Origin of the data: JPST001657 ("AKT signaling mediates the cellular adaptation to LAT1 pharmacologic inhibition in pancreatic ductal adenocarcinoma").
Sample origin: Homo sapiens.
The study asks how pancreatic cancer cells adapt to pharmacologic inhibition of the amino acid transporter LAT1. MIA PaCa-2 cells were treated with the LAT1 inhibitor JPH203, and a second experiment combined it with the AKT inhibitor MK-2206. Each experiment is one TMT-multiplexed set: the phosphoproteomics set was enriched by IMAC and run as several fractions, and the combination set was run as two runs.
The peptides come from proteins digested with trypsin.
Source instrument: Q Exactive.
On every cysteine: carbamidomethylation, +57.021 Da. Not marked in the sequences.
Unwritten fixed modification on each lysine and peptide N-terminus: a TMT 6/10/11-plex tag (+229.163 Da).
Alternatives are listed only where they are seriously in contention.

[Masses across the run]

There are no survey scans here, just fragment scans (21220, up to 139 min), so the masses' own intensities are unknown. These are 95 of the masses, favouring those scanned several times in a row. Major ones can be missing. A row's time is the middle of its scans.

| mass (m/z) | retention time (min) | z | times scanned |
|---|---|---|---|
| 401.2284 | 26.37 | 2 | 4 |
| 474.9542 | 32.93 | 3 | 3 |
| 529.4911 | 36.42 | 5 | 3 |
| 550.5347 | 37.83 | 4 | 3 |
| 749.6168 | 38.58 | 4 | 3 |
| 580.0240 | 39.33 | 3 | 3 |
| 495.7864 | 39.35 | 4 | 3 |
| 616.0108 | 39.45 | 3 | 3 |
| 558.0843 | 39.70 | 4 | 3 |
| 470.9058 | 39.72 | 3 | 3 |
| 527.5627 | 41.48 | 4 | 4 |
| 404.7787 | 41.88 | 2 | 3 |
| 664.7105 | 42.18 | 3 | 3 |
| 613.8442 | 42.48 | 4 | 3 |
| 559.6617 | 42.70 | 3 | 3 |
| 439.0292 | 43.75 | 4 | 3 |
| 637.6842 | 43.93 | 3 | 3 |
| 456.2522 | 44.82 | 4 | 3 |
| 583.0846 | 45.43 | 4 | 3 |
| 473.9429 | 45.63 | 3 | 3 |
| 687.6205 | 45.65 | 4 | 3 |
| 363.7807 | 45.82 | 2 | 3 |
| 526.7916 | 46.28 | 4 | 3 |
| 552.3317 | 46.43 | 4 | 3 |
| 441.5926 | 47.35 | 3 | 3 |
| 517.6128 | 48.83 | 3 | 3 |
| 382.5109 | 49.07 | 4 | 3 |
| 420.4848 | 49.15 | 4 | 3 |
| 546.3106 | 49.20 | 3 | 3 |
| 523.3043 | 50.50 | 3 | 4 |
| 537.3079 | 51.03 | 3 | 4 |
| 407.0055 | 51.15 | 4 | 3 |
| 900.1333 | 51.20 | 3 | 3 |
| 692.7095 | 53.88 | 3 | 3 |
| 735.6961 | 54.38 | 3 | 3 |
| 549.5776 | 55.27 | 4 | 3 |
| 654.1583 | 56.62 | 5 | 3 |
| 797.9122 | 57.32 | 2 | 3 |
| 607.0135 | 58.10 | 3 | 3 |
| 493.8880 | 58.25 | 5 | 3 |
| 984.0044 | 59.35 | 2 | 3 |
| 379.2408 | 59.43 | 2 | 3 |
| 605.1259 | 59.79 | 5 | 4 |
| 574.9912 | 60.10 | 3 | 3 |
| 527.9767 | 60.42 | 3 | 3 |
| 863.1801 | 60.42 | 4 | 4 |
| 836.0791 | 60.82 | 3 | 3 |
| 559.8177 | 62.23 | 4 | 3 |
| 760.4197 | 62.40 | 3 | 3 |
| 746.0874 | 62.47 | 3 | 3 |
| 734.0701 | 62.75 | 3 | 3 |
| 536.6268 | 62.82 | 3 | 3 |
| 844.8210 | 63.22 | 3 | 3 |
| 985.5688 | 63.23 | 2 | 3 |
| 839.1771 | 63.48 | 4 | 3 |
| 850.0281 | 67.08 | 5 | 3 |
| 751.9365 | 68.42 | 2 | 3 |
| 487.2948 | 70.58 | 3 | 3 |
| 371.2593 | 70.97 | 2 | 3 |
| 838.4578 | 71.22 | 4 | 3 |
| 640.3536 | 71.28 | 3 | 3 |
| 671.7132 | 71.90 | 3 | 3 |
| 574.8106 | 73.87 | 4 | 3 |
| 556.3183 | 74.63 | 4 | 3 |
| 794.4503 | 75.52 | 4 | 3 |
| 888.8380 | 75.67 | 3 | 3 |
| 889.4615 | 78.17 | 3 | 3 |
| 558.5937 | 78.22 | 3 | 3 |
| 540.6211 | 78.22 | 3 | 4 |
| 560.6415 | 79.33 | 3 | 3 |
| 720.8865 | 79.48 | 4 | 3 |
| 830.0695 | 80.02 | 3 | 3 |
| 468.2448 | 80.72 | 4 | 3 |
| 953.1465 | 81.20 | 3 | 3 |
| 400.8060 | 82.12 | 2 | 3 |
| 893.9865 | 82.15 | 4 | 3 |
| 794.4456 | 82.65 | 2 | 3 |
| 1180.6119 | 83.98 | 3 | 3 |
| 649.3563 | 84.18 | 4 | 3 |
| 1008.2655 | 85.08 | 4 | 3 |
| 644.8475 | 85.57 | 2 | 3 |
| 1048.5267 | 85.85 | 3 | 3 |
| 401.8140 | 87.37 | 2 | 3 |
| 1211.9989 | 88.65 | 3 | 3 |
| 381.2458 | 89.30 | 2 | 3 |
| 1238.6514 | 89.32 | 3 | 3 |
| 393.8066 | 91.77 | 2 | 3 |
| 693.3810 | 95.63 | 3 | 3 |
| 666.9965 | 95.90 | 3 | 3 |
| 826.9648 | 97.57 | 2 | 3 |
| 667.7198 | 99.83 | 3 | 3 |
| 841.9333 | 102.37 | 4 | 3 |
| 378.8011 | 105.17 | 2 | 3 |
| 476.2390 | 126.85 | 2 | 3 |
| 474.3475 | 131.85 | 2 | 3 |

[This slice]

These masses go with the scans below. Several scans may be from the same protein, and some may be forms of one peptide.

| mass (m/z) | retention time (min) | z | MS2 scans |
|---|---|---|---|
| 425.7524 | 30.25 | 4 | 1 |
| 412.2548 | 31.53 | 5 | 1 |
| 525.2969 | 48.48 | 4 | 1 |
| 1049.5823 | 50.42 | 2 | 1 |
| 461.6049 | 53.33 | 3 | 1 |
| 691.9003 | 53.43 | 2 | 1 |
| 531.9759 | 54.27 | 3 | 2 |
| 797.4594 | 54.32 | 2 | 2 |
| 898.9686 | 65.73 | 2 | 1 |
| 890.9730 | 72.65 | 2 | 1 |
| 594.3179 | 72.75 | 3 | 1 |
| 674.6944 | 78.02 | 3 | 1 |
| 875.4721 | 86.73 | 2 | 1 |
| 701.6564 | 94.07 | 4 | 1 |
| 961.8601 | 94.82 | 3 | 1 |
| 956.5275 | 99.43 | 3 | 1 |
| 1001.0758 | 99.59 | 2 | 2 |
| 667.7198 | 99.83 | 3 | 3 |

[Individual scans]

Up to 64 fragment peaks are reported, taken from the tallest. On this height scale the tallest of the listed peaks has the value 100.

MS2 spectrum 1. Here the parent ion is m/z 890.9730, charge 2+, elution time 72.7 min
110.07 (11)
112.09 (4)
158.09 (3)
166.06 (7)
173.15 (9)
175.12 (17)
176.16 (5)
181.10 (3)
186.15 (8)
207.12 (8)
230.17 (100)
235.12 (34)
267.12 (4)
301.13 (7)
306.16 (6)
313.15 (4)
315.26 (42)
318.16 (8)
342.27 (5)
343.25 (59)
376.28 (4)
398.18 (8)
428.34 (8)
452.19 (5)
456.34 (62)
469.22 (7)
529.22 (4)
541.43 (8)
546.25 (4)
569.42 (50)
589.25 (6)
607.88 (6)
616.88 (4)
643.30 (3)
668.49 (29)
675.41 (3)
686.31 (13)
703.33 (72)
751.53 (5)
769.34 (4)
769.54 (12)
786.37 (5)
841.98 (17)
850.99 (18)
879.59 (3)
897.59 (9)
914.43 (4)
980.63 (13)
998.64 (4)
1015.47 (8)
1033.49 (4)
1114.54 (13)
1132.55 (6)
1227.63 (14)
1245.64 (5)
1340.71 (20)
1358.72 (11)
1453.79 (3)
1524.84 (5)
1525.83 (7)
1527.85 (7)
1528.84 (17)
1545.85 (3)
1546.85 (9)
Peptide matches: {"ILIVTQT[Phospho]PHYMR": "99%"}
From: La-related protein 1 (LARP1, Q6PKG0)
Assignments: 110.07 -> immonium H; 112.09 -> immonium R-NH3; 158.09 -> y1-NH3; 175.12 -> y1; 207.12 -> internal-PH-CO; 230.17 -> tag ion; 235.12 -> internal-PH; 301.13 -> internal-HY; 306.16 -> y2; 315.26 -> a1; 343.25 -> b1; 398.18 -> internal-PHY; 428.34 -> a2; 452.19 -> y3-NH3; 456.34 -> b2; 469.22 -> y3; 529.22 -> internal-PHYM; 541.43 -> a3; 569.42 -> b3; 589.25 -> y4-NH3; 607.88 -> b9-H3PO4^2; 668.49 -> b4; 686.31 -> y5-NH3; 703.33 -> y5; 751.53 -> b5-H2O; 769.54 -> b5; 786.37 -> y6-H3PO4; 841.98 -> prec-H3PO4^2; 879.59 -> b6-H2O; 897.59 -> b6; 914.43 -> y7-H3PO4; 980.63 -> b7-H3PO4; 1015.47 -> y8-H3PO4; 1114.54 -> y9-H3PO4; 1227.63 -> y10-H3PO4; 1340.71 -> y11-H3PO4

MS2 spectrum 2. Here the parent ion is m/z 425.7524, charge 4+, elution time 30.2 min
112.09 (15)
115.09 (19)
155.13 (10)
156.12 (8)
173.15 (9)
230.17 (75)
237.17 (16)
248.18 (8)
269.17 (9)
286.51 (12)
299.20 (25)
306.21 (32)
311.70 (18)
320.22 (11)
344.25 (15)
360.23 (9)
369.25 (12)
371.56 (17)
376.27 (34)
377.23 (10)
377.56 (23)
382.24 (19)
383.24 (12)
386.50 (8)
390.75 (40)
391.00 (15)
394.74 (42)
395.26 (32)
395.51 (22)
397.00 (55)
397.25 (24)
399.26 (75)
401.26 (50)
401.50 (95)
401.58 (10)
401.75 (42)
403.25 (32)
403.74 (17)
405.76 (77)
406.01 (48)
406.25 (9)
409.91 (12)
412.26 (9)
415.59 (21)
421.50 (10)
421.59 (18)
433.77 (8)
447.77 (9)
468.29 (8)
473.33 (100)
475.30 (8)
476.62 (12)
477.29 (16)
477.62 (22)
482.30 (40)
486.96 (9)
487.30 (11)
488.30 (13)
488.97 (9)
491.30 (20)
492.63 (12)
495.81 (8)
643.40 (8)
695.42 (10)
Peptide matches: {"RPRPS[Phospho]PARPK": "99%"}
From: La-related protein 1 (LARP1, Q6PKG0)
Assignments: 112.09 -> immonium R-NH3; 230.17 -> tag ion; 237.17 -> y2^2; 311.70 -> b3-NH3^2; 320.22 -> b3^2; 360.23 -> b4-NH3^2; 376.27 -> y1; 390.75 -> y5-NH3^2; 399.26 -> y5^2; 401.26 -> prec-H3PO4^4; 401.50 -> prec-H3PO4^4+i; 401.75 -> prec-H3PO4^4+2i; 403.25 -> b5-H3PO4^2; 421.50 -> prec-NH3^4; 433.77 -> y6-H3PO4^2; 473.33 -> y2; 482.30 -> y7-H3PO4^2; 487.30 -> b7-H3PO4^2

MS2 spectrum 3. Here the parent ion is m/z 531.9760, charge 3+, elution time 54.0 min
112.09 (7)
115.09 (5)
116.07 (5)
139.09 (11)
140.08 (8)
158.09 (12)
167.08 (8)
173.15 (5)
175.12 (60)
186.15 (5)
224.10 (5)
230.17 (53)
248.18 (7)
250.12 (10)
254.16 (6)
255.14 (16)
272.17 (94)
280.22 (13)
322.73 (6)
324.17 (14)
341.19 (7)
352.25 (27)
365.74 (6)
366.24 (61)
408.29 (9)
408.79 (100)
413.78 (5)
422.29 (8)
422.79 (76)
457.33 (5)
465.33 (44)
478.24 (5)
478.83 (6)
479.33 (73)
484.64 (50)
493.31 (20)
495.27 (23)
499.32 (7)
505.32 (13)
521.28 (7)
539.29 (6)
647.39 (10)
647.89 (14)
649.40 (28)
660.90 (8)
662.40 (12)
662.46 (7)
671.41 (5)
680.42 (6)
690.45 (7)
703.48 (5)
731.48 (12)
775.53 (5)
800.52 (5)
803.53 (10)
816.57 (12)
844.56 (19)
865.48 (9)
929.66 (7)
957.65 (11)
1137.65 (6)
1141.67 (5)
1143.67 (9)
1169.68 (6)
Peptide matches: {"KGSLLPTS[Phospho]PR": "95%"}
From: Isoform 2 of Bromodomain-containing protein 8 (BRD8, Q9H0E9-2) (or a close relative)
Assignments: 112.09 -> immonium R-NH3; 158.09 -> y1-NH3; 175.12 -> y1; 230.17 -> tag ion; 254.16 -> y2-H2O; 255.14 -> y2-NH3; 272.17 -> y2; 322.73 -> b2^2; 341.19 -> y3-H3PO4; 366.24 -> b3^2; 413.78 -> b4-H2O^2; 422.79 -> b4^2; 479.33 -> b5^2; 499.32 -> prec-H3PO4^3; 539.29 -> y5-H3PO4; 703.48 -> a3; 731.48 -> b3; 816.57 -> a4; 844.56 -> b4; 929.66 -> a5; 957.65 -> b5

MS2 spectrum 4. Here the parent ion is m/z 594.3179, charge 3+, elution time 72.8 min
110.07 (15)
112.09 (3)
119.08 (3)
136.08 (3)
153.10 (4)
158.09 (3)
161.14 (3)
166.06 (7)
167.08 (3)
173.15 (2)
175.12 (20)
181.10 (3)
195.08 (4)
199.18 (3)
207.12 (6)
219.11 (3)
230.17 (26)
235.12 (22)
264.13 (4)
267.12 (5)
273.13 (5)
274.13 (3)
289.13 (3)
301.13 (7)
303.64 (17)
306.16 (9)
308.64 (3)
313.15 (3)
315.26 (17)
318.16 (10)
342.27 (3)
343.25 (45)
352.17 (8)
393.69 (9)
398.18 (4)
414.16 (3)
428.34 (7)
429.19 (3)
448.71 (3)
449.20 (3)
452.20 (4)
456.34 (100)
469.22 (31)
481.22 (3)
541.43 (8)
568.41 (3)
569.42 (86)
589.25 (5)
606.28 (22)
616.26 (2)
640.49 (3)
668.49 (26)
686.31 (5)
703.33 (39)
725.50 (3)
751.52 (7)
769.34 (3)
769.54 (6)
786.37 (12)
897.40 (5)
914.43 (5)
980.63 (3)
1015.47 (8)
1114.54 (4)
The same neutral mass as scan 1, at another charge and at about the same time. The peaks in common include that scan's b2, b3, b4, b5, y1, y2, y3 and y5.
Peptide matches: {"ILIVTQT[Phospho]PHYMR": "99%"}
From: La-related protein 1 (LARP1, Q6PKG0)
Assignments: 110.07 -> immonium H; 112.09 -> immonium R-NH3; 136.08 -> immonium Y; 158.09 -> y1-NH3; 175.12 -> y1; 207.12 -> internal-PH-CO; 230.17 -> tag ion; 235.12 -> internal-PH; 273.13 -> internal-HY-CO; 289.13 -> y2-NH3; 301.13 -> internal-HY; 303.64 -> y4^2; 306.16 -> y2; 315.26 -> a1; 343.25 -> b1; 352.17 -> y5^2; 393.69 -> y6-H3PO4^2; 398.18 -> internal-PHY; 428.34 -> a2; 452.20 -> y3-NH3; 456.34 -> b2; 469.22 -> y3; 541.43 -> a3; 569.42 -> b3; 589.25 -> y4-NH3; 606.28 -> y4; 640.49 -> a4; 668.49 -> b4; 686.31 -> y5-NH3; 703.33 -> y5; 751.52 -> b5-H2O; 769.54 -> b5; 786.37 -> y6-H3PO4; 914.43 -> y7-H3PO4; 980.63 -> b7-H3PO4; 1015.47 -> y8-H3PO4; 1114.54 -> y9-H3PO4

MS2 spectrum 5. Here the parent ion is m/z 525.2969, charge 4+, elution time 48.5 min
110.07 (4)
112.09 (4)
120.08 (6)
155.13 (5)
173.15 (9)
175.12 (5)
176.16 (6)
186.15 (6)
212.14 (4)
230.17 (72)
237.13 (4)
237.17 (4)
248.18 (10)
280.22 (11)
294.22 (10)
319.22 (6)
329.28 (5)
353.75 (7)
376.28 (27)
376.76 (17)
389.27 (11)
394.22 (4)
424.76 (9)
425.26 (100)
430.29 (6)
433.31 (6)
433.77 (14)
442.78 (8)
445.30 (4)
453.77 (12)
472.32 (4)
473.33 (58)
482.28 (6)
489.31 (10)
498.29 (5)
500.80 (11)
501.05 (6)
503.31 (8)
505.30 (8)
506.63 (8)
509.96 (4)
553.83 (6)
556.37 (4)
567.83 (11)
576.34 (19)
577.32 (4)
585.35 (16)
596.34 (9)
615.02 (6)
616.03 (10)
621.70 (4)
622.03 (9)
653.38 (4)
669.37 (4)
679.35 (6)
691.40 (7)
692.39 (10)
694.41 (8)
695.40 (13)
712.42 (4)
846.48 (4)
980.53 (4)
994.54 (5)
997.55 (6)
Peptide matches: {"KFDGVEGPRT[Phospho]PK": "99%"}
From: La-related protein 1 (LARP1, Q6PKG0)
Assignments: 112.09 -> immonium R-NH3; 120.08 -> immonium F; 230.17 -> tag ion; 237.17 -> y2^2; 294.22 -> b1^2; 376.28 -> y1; 425.26 -> b3^2; 433.77 -> y6-H3PO4^2; 453.77 -> b4^2; 473.33 -> y2; 482.28 -> b9^3; 498.29 -> y7-H3PO4^2; 500.80 -> prec-H3PO4^4; 501.05 -> prec-H3PO4^4+i; 503.31 -> b5^2; 556.37 -> y3-H3PO4; 567.83 -> b6^2; 576.34 -> y9-H3PO4^2; 596.34 -> b7^2

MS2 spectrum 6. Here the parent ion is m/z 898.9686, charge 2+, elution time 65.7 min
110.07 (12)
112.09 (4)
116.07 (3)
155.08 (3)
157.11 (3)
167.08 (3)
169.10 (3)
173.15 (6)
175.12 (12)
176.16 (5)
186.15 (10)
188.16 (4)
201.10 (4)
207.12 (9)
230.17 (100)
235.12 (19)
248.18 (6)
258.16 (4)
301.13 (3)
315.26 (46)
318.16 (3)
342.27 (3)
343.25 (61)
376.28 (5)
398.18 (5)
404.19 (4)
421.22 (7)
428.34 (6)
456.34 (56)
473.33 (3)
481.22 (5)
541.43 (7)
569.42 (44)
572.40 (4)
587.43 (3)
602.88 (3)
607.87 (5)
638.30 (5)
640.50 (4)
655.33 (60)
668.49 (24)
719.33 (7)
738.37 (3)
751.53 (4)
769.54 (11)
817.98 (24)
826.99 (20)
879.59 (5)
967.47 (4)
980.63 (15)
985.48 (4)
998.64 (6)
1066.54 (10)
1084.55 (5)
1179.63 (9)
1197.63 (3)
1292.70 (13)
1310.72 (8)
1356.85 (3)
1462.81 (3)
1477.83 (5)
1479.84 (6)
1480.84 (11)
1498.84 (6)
Relative to scan 4, this peptide measures about 15.99 Da heavier. Recurring here: scan 4's b1, b2, b3, b4, b5 and y1. Moved by the same mass: scan 4's y5 to 719.33.
Peptide matches: {"ILIVTQT[Phospho]PHYM[Oxidation]R": "98%"}
From: La-related protein 1 (LARP1, Q6PKG0)
Assignments: 110.07 -> immonium H; 112.09 -> immonium R-NH3; 157.11 -> y1-H2O; 175.12 -> y1; 207.12 -> internal-PH-CO; 230.17 -> tag ion; 235.12 -> internal-PH; 258.16 -> y2-CH4SO; 301.13 -> internal-HY; 315.26 -> a1; 343.25 -> b1; 398.18 -> internal-PHY; 421.22 -> y3-CH4SO; 428.34 -> a2; 456.34 -> b2; 541.43 -> a3; 569.42 -> b3; 607.87 -> b9-H3PO4^2; 640.50 -> a4; 655.33 -> y5-CH4SO; 668.49 -> b4; 719.33 -> y5; 751.53 -> b5-H2O; 769.54 -> b5; 879.59 -> b6-H2O; 980.63 -> b7-H3PO4

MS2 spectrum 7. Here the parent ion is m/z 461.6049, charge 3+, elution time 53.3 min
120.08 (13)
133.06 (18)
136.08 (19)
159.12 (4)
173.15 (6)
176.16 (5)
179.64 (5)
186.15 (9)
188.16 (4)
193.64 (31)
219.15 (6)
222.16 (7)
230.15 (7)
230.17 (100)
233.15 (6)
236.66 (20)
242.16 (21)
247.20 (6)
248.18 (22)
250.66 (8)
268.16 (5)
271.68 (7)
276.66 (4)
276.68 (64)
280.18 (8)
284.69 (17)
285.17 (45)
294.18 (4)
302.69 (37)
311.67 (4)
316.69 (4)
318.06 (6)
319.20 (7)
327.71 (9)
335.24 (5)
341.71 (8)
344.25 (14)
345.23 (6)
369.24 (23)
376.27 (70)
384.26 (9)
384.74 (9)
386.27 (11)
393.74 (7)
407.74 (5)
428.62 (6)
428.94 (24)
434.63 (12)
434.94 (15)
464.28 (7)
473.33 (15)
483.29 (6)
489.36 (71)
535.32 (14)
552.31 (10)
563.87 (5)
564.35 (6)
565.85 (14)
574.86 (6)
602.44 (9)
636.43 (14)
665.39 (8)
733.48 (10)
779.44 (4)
Peptide matches: {"RPS[Phospho]PFLK": "99%"}
From: Rho GTPase-activating protein 39 (ARHGAP39, Q9C0H5)
Assignments: 120.08 -> immonium F; 193.64 -> b1^2; 230.17 -> tag ion; 242.16 -> b2^2; 276.68 -> b3-H3PO4^2; 376.27 -> y1; 386.27 -> b1; 428.94 -> prec-H3PO4^3; 489.36 -> y2; 636.43 -> y3; 733.48 -> y4

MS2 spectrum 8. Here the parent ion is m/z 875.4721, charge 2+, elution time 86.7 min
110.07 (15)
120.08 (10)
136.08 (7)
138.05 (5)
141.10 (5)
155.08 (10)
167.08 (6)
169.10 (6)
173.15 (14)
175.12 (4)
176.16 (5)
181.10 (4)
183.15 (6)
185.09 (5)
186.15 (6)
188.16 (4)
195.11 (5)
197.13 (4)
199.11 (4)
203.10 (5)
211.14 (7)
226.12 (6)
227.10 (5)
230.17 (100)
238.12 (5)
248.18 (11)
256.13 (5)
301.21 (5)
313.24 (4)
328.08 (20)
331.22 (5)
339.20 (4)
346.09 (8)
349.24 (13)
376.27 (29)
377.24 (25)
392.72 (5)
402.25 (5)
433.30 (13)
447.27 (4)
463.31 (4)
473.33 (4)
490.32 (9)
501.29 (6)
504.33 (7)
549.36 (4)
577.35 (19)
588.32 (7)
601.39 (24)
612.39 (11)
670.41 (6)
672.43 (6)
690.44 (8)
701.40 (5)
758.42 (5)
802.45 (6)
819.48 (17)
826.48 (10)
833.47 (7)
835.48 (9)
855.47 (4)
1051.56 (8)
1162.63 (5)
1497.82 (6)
Peptide matches: {"FLSLEYS[Phospho]PAGK": "90%"}
From: Rho GTPase-activating protein 39 (ARHGAP39, Q9C0H5)
Assignments: 120.08 -> immonium F; 136.08 -> immonium Y; 226.12 -> internal-PAG; 230.17 -> tag ion; 349.24 -> a1; 376.27 -> y1; 377.24 -> b1; 433.30 -> y2; 490.32 -> b2; 504.33 -> y3; 549.36 -> a3; 577.35 -> b3; 601.39 -> y4; 670.41 -> y5-H3PO4; 672.43 -> b4-H2O; 690.44 -> b4; 819.48 -> b5; 826.48 -> prec-H3PO4^2; 833.47 -> y6-H3PO4; 1051.56 -> b7-H3PO4; 1162.63 -> y9-H3PO4

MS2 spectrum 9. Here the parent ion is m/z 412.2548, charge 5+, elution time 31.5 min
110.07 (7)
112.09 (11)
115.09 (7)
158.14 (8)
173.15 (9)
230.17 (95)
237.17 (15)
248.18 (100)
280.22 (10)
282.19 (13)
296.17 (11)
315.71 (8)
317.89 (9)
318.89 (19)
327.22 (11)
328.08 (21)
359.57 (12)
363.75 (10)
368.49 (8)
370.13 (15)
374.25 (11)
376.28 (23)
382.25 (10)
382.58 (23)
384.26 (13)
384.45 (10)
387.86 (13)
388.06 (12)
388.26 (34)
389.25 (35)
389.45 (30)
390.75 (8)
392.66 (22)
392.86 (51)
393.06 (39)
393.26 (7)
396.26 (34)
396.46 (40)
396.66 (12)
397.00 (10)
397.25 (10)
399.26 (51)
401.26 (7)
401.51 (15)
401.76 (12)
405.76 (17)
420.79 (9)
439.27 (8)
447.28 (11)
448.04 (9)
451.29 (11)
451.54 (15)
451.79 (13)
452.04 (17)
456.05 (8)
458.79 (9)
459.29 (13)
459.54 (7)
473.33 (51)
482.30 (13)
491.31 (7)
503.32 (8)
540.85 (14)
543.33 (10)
Compared with scan 2, this peptide measures about 357.26 Da heavier. Shared peaks include that scan's y1, y2, y2^2 and y5^2.
Peptide matches: {"KRPRPS[Phospho]PARPK": "55%"}
From: La-related protein 1 (LARP1, Q6PKG0), if the peptide is right
Assignments: 112.09 -> immonium R-NH3; 230.17 -> tag ion; 237.17 -> y2^2; 363.75 -> b2-NH3^2; 376.28 -> y1; 390.75 -> y5-NH3^2; 392.66 -> prec-H3PO4^5; 399.26 -> y5^2; 420.79 -> b3^2; 473.33 -> y2; 482.30 -> y7-H3PO4^2

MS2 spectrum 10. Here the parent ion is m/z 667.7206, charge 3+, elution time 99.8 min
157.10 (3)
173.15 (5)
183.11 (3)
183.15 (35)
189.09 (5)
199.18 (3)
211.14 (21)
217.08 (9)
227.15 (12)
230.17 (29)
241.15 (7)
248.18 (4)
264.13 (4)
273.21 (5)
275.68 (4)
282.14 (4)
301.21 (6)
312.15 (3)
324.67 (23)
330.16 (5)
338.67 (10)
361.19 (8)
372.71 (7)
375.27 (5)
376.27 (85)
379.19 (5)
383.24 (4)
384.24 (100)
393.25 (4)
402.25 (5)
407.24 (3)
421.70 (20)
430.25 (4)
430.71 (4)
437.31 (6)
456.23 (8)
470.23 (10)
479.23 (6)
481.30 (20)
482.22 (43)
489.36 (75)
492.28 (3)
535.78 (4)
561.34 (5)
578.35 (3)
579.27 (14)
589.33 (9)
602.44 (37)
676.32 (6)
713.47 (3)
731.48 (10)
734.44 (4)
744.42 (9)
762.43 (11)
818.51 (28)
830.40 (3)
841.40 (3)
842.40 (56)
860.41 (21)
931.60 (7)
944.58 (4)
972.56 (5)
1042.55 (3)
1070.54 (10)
Peptide matches: {"AT[Phospho]PPPSPLLSELLK": "99%"}
From: Isoform 2 of Bromodomain-containing protein 8 (BRD8, Q9H0E9-2) (or a close relative)
Assignments: 183.15 -> internal-PL-CO; 189.09 -> internal-SE-CO; 211.14 -> internal-PL; 217.08 -> internal-SE; 230.17 -> tag ion; 264.13 -> internal-PPS-H2O; 273.21 -> a1; 282.14 -> internal-PPS; 301.21 -> b1; 312.15 -> internal-LSE-H2O; 330.16 -> internal-LSE; 376.27 -> y1; 379.19 -> internal-PPPS; 384.24 -> b2-H3PO4; 481.30 -> b3-H3PO4; 482.22 -> b2; 489.36 -> y2; 492.28 -> internal-PPSPL; 578.35 -> b4-H3PO4; 579.27 -> b3; 589.33 -> internal-PPPSPL; 602.44 -> y3; 676.32 -> b4; 713.47 -> y4-H2O; 731.48 -> y4; 762.43 -> b6-H3PO4; 818.51 -> y5; 842.40 -> b6-H2O; 860.41 -> b6; 931.60 -> y6; 972.56 -> b8-H3PO4; 1042.55 -> a8; 1070.54 -> b8

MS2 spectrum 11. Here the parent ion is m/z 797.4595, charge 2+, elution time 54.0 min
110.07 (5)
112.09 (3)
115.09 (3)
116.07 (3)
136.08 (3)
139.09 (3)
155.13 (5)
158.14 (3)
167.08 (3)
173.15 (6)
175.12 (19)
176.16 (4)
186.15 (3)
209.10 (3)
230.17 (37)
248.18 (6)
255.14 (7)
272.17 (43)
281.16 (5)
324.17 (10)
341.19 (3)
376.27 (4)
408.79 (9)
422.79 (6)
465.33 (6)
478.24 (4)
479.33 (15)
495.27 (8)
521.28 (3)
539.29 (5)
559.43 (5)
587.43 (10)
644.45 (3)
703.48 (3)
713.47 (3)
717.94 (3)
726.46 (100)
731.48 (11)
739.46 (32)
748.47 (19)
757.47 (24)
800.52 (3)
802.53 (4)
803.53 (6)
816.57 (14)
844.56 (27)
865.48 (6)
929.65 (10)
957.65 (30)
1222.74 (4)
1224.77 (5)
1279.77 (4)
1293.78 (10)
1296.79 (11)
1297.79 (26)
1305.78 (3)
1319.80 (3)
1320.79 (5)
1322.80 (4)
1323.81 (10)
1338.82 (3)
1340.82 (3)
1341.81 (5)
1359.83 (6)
Same neutral mass as scan 3, at another charge and at about the same time. Shared peaks include that scan's b3, b4, b5, b5^2, y1 and y2.
Peptide matches: {"KGSLLPTS[Phospho]PR": "98%"}
From: Isoform 2 of Bromodomain-containing protein 8 (BRD8, Q9H0E9-2) (or a close relative)
Assignments: 112.09 -> immonium R-NH3; 175.12 -> y1; 230.17 -> tag ion; 255.14 -> y2-NH3; 272.17 -> y2; 341.19 -> y3-H3PO4; 479.33 -> b5^2; 539.29 -> y5-H3PO4; 559.43 -> a1; 587.43 -> b1; 644.45 -> b2; 703.48 -> a3; 713.47 -> b3-H2O; 731.48 -> b3; 748.47 -> prec-H3PO4^2; 816.57 -> a4; 844.56 -> b4; 929.65 -> a5; 957.65 -> b5; 1224.77 -> b8-H3PO4

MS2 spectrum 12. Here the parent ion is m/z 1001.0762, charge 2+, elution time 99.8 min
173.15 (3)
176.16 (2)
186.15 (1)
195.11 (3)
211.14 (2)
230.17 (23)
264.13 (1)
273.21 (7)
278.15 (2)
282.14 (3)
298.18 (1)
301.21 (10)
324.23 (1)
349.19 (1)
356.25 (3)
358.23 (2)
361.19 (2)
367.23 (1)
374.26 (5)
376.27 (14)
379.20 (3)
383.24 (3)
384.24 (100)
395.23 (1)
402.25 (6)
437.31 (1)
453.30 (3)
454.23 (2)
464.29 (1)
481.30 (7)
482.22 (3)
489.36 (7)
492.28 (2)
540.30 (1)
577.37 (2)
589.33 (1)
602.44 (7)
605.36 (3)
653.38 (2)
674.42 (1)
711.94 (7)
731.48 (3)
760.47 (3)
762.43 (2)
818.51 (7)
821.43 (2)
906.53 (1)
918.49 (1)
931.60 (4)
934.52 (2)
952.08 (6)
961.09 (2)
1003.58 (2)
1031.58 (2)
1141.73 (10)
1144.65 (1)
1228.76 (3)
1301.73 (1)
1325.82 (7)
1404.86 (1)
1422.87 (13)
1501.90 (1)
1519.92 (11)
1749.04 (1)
The same neutral mass as scan 10, at another charge and at about the same time. The peaks in common include scan 10's b1, b2, y1, y2, y3, y4, y5 and y6.
Peptide matches: {"AT[Phospho]PPPSPLLSELLK": "99%"}
From: Isoform 2 of Bromodomain-containing protein 8 (BRD8, Q9H0E9-2) (or a close relative)
Assignments: 195.11 -> internal-PP; 211.14 -> internal-PL; 230.17 -> tag ion; 264.13 -> internal-PPS-H2O; 273.21 -> a1; 282.14 -> internal-PPS; 298.18 -> internal-SPL; 301.21 -> b1; 324.23 -> internal-PLL; 376.27 -> y1; 379.20 -> internal-PPPS; 384.24 -> b2-H3PO4; 395.23 -> internal-PSPL; 454.23 -> a2; 481.30 -> b3-H3PO4; 482.22 -> b2; 489.36 -> y2; 492.28 -> internal-PPSPL; 540.30 -> internal-PLLSE; 589.33 -> internal-PPPSPL; 602.44 -> y3; 605.36 -> internal-PPSPLL; 653.38 -> internal-PLLSEL; 711.94 -> y11^2; 731.48 -> y4; 760.47 -> y12^2; 762.43 -> b6-H3PO4; 818.51 -> y5; 931.60 -> y6; 952.08 -> prec-H3PO4^2; 1141.73 -> y8; 1228.76 -> y9; 1301.73 -> b11-H3PO4; 1325.82 -> y10; 1404.86 -> y11-H2O; 1422.87 -> y11; 1501.90 -> y12-H2O; 1519.92 -> y12

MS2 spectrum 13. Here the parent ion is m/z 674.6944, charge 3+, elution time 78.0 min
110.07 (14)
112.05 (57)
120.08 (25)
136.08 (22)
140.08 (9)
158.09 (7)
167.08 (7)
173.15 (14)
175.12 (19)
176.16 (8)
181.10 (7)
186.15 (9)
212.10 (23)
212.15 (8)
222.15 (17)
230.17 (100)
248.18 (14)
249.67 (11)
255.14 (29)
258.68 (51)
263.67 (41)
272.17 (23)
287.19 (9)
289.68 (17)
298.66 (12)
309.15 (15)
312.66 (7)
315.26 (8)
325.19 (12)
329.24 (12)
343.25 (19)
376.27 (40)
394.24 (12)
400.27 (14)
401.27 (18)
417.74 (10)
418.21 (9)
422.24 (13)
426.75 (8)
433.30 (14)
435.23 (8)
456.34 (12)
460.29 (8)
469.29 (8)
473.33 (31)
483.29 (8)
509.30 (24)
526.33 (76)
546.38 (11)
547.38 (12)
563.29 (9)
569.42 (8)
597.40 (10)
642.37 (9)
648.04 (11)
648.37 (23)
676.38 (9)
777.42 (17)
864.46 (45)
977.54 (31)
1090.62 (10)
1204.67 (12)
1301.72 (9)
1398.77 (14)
Peptide matches: {"GRT[Phospho]PPNLLSTLQYPR": "99%"}
From: Disabled homolog 2-interacting protein (DAB2IP, Q5VWQ8)
Assignments: 136.08 -> immonium Y; 158.09 -> y1-NH3; 175.12 -> y1; 222.15 -> b2^2; 230.17 -> tag ion; 255.14 -> y2-NH3; 263.67 -> b3-H3PO4^2; 272.17 -> y2; 287.19 -> b1; 309.15 -> internal-PPN; 312.66 -> b3^2; 325.19 -> internal-PNL; 417.74 -> b6-H3PO4^2; 418.21 -> y3-NH3; 422.24 -> internal-PPNL; 435.23 -> y3; 526.33 -> b3-H3PO4; 563.29 -> y4; 676.38 -> y5; 777.42 -> y6; 864.46 -> y7; 977.54 -> y8; 1090.62 -> y9; 1204.67 -> y10; 1301.72 -> y11; 1398.77 -> y12

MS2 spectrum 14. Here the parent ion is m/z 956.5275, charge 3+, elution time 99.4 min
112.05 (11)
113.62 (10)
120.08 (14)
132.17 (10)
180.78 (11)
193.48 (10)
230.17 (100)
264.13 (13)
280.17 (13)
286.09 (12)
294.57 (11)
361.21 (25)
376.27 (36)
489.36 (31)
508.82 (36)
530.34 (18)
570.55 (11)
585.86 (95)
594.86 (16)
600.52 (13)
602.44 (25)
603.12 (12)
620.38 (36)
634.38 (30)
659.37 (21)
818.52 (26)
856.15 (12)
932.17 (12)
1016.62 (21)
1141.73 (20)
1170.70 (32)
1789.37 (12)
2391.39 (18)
Against scan 10, the neutral mass is about 866.42 Da heavier. The peaks in common include that scan's y1, y2, y3 and y5.
Peptide matches: {"MLGQKAT[Phospho]PPPS[Phospho]PLLSELLK": "99%"}
From: Isoform 2 of Bromodomain-containing protein 8 (BRD8, Q9H0E9-2) (or a close relative)
Assignments: 230.17 -> tag ion; 361.21 -> b1; 376.27 -> y1; 489.36 -> y2; 508.82 -> b5^2; 585.86 -> b7-H3PO4^2; 602.44 -> y3; 634.38 -> b8-H3PO4^2; 659.37 -> b4; 818.52 -> y5; 1141.73 -> y8; 1170.70 -> b7-H3PO4

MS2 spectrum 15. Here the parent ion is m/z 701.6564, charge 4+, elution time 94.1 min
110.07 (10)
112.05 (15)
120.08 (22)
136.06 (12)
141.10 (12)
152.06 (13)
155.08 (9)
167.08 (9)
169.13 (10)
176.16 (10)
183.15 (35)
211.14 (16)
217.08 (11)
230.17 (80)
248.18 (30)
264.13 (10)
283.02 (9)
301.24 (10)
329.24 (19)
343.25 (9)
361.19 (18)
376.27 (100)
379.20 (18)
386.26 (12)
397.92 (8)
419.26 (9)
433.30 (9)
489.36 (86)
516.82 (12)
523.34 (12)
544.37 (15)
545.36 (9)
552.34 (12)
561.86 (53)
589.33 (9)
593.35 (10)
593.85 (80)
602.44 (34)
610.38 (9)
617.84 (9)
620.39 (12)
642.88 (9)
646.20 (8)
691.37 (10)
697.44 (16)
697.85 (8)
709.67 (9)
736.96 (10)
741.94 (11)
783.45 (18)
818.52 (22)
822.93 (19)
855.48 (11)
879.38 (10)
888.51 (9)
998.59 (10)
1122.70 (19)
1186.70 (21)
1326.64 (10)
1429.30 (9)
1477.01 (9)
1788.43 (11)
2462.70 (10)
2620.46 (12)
Against scan 14, the neutral mass is about 63.96 Da lighter. The peaks in common include scan 14's y1, y2, y3 and y5.
Peptide matches: {"M[Oxidation]LGQKAT[Phospho]PPPSPLLSELLK": "90%"}
From: Isoform 2 of Bromodomain-containing protein 8 (BRD8, Q9H0E9-2) (or a close relative)
Assignments: 230.17 -> tag ion; 376.27 -> y1; 379.20 -> internal-PPPS; 489.36 -> y2; 516.82 -> b5^2; 552.34 -> b6^2; 589.33 -> internal-PPPSPL; 593.85 -> b7-H3PO4^2; 602.44 -> y3; 691.37 -> b8^2; 818.52 -> y5; 822.93 -> b11-H2O^2; 1186.70 -> b7-H3PO4

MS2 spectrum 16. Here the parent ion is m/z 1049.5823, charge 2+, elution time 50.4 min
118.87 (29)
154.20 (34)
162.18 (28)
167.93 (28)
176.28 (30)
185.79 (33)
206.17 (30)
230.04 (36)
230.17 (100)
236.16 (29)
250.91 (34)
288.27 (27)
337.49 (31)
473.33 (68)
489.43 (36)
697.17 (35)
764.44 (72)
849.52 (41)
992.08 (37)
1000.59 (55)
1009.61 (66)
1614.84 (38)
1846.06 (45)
Peptide matches: {"KFDGVEGPRT[Phospho]PK": "60%"}
From: La-related protein 1 (LARP1, Q6PKG0), if the peptide is right
Assignments: 230.17 -> tag ion; 473.33 -> y2; 764.44 -> b10-H3PO4^2; 849.52 -> b3; 1000.59 -> prec-H3PO4^2

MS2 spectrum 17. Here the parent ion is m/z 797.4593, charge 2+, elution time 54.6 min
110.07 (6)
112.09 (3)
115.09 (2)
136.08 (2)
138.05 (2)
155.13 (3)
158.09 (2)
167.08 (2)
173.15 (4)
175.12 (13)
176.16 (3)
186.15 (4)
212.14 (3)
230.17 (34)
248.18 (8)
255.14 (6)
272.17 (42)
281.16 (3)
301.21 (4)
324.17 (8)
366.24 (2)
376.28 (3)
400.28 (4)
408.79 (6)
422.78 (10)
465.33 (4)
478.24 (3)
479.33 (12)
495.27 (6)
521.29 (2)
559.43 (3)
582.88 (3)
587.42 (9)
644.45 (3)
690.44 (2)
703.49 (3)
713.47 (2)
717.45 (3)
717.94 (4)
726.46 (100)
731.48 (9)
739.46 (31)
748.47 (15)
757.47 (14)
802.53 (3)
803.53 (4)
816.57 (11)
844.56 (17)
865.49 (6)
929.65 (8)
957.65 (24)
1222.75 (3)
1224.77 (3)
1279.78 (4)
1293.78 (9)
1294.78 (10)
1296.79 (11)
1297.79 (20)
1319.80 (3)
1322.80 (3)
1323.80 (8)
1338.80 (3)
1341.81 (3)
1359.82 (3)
The same precursor as scan 11. The peaks in common include that scan's b1, b2, b3, b4, b5, b5^2, y1 and y2.
Peptide matches: {"KGSLLPTS[Phospho]PR": "95%", "KGSLLPT[Phospho]SPR": "5%"}
From: Isoform 2 of Bromodomain-containing protein 8 (BRD8, Q9H0E9-2) (or a close relative)
Assignments for the first candidate: 112.09 -> immonium R-NH3; 158.09 -> y1-NH3; 175.12 -> y1; 230.17 -> tag ion; 255.14 -> y2-NH3; 272.17 -> y2; 479.33 -> b5^2; 559.43 -> a1; 587.42 -> b1; 644.45 -> b2; 703.49 -> a3; 713.47 -> b3-H2O; 731.48 -> b3; 748.47 -> prec-H3PO4^2; 816.57 -> a4; 844.56 -> b4; 929.65 -> a5; 957.65 -> b5; 1224.77 -> b8-H3PO4

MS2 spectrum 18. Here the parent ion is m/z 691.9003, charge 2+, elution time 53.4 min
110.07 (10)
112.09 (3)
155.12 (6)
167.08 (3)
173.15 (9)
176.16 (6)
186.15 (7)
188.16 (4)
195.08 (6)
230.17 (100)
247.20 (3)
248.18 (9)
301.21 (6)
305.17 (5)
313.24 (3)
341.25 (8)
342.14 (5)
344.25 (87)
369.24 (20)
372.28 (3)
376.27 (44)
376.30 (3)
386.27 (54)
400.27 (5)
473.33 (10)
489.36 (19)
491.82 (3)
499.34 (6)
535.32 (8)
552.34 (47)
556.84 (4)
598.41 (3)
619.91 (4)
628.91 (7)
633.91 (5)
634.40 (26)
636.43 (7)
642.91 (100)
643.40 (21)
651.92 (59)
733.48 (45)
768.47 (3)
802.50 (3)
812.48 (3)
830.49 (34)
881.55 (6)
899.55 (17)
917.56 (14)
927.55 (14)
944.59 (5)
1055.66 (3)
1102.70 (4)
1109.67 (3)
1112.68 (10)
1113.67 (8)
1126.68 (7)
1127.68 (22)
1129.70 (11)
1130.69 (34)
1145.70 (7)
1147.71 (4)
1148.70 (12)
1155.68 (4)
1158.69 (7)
Same neutral mass as scan 7, at another charge and at about the same time. The peaks in common include scan 7's b1, y1, y2, y3 and y4.
Peptide matches: {"RPS[Phospho]PFLK": "99%"}
From: Rho GTPase-activating protein 39 (ARHGAP39, Q9C0H5)
Assignments: 112.09 -> immonium R-NH3; 230.17 -> tag ion; 376.27 -> y1; 386.27 -> b1; 489.36 -> y2; 552.34 -> b3-H3PO4; 636.43 -> y3; 642.91 -> prec-H3PO4^2; 733.48 -> y4; 802.50 -> y5-H3PO4; 899.55 -> y6-H3PO4

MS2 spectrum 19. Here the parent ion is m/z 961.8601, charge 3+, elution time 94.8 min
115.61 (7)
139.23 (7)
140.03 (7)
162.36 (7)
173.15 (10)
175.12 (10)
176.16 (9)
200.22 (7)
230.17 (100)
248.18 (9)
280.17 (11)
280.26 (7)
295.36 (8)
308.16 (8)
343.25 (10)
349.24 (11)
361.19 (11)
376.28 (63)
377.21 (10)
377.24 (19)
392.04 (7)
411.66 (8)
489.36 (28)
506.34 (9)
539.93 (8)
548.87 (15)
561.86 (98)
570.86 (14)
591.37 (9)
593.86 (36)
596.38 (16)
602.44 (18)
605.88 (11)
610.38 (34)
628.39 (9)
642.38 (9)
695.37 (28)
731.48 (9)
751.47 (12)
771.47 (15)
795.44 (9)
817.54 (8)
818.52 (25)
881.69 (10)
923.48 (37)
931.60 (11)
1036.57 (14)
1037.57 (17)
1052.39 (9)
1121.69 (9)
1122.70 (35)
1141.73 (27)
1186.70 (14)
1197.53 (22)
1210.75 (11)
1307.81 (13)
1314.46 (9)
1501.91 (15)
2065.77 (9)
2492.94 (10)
Relative to scan 15, this peptide measures about 79.96 Da heavier. The peaks in common include scan 15's y1, y2, y3 and y5.
Peptide matches: {"M[Oxidation]LGQKAT[Phospho]PPPS[Phospho]PLLSELLK": "99%"}
From: Isoform 2 of Bromodomain-containing protein 8 (BRD8, Q9H0E9-2) (or a close relative)
Assignments: 230.17 -> tag ion; 376.28 -> y1; 377.21 -> b1; 489.36 -> y2; 593.86 -> b7-H3PO4^2; 602.44 -> y3; 605.88 -> y9-H3PO4^2; 642.38 -> b8-H3PO4^2; 731.48 -> y4; 751.47 -> y12-H3PO4^2; 818.52 -> y5; 931.60 -> y6; 1141.73 -> y8; 1186.70 -> b7-H3PO4; 1210.75 -> y9-H3PO4; 1307.81 -> y10-H3PO4; 1501.91 -> y12-H3PO4

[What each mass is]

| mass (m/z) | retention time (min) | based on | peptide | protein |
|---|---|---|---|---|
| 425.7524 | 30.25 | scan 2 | RPRPS[Phospho]PARPK | LARP1 |
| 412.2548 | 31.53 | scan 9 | KRPRPS[Phospho]PARPK (uncertain) | LARP1, if the peptide is right |
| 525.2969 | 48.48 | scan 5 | KFDGVEGPRT[Phospho]PK | LARP1 |
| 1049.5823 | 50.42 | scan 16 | KFDGVEGPRT[Phospho]PK (uncertain) | LARP1, if the peptide is right |
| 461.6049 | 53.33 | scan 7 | RPS[Phospho]PFLK | ARHGAP39 |
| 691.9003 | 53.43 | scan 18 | RPS[Phospho]PFLK | ARHGAP39 |
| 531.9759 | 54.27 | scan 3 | KGSLLPTS[Phospho]PR | BRD8 (or a close relative) |
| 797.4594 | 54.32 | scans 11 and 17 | KGSLLPTS[Phospho]PR | BRD8 (or a close relative) |
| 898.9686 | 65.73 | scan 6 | ILIVTQT[Phospho]PHYM[Oxidation]R | LARP1 |
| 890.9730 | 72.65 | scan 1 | ILIVTQT[Phospho]PHYMR | LARP1 |
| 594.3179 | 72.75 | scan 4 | ILIVTQT[Phospho]PHYMR | LARP1 |
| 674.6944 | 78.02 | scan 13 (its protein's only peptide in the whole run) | GRT[Phospho]PPNLLSTLQYPR | DAB2IP (rests on one peptide) |
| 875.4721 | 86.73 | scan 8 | FLSLEYS[Phospho]PAGK | ARHGAP39 |
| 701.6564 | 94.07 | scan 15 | M[Oxidation]LGQKAT[Phospho]PPPSPLLSELLK | BRD8 (or a close relative) |
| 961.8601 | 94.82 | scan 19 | M[Oxidation]LGQKAT[Phospho]PPPS[Phospho]PLLSELLK | BRD8 (or a close relative) |
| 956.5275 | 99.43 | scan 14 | MLGQKAT[Phospho]PPPS[Phospho]PLLSELLK | BRD8 (or a close relative) |
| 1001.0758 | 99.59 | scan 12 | AT[Phospho]PPPSPLLSELLK | BRD8 (or a close relative) |
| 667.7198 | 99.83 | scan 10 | AT[Phospho]PPPSPLLSELLK | BRD8 (or a close relative) |

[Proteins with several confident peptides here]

- Scans 1, 2, 4, 5 and 6: 3 peptides of La-related protein 1 (LARP1, Q6PKG0). These scans cover residues 367-378, 563-572 and 643-654 of its 1096 residues. Scans 9 and 16 may belong here too.
- Scans 3, 10, 11, 12, 14, 15, 17 and 19: 3 peptides of Isoform 2 of Bromodomain-containing protein 8 (BRD8, Q9H0E9-2). These scans cover residues 258-286 of its 951 residues. Each could also come from a close relative.
- Scans 7, 8 and 18: 2 peptides of Rho GTPase-activating protein 39 (ARHGAP39, Q9C0H5). These scans cover residues 271-277 and 382-392 of its 1083 residues.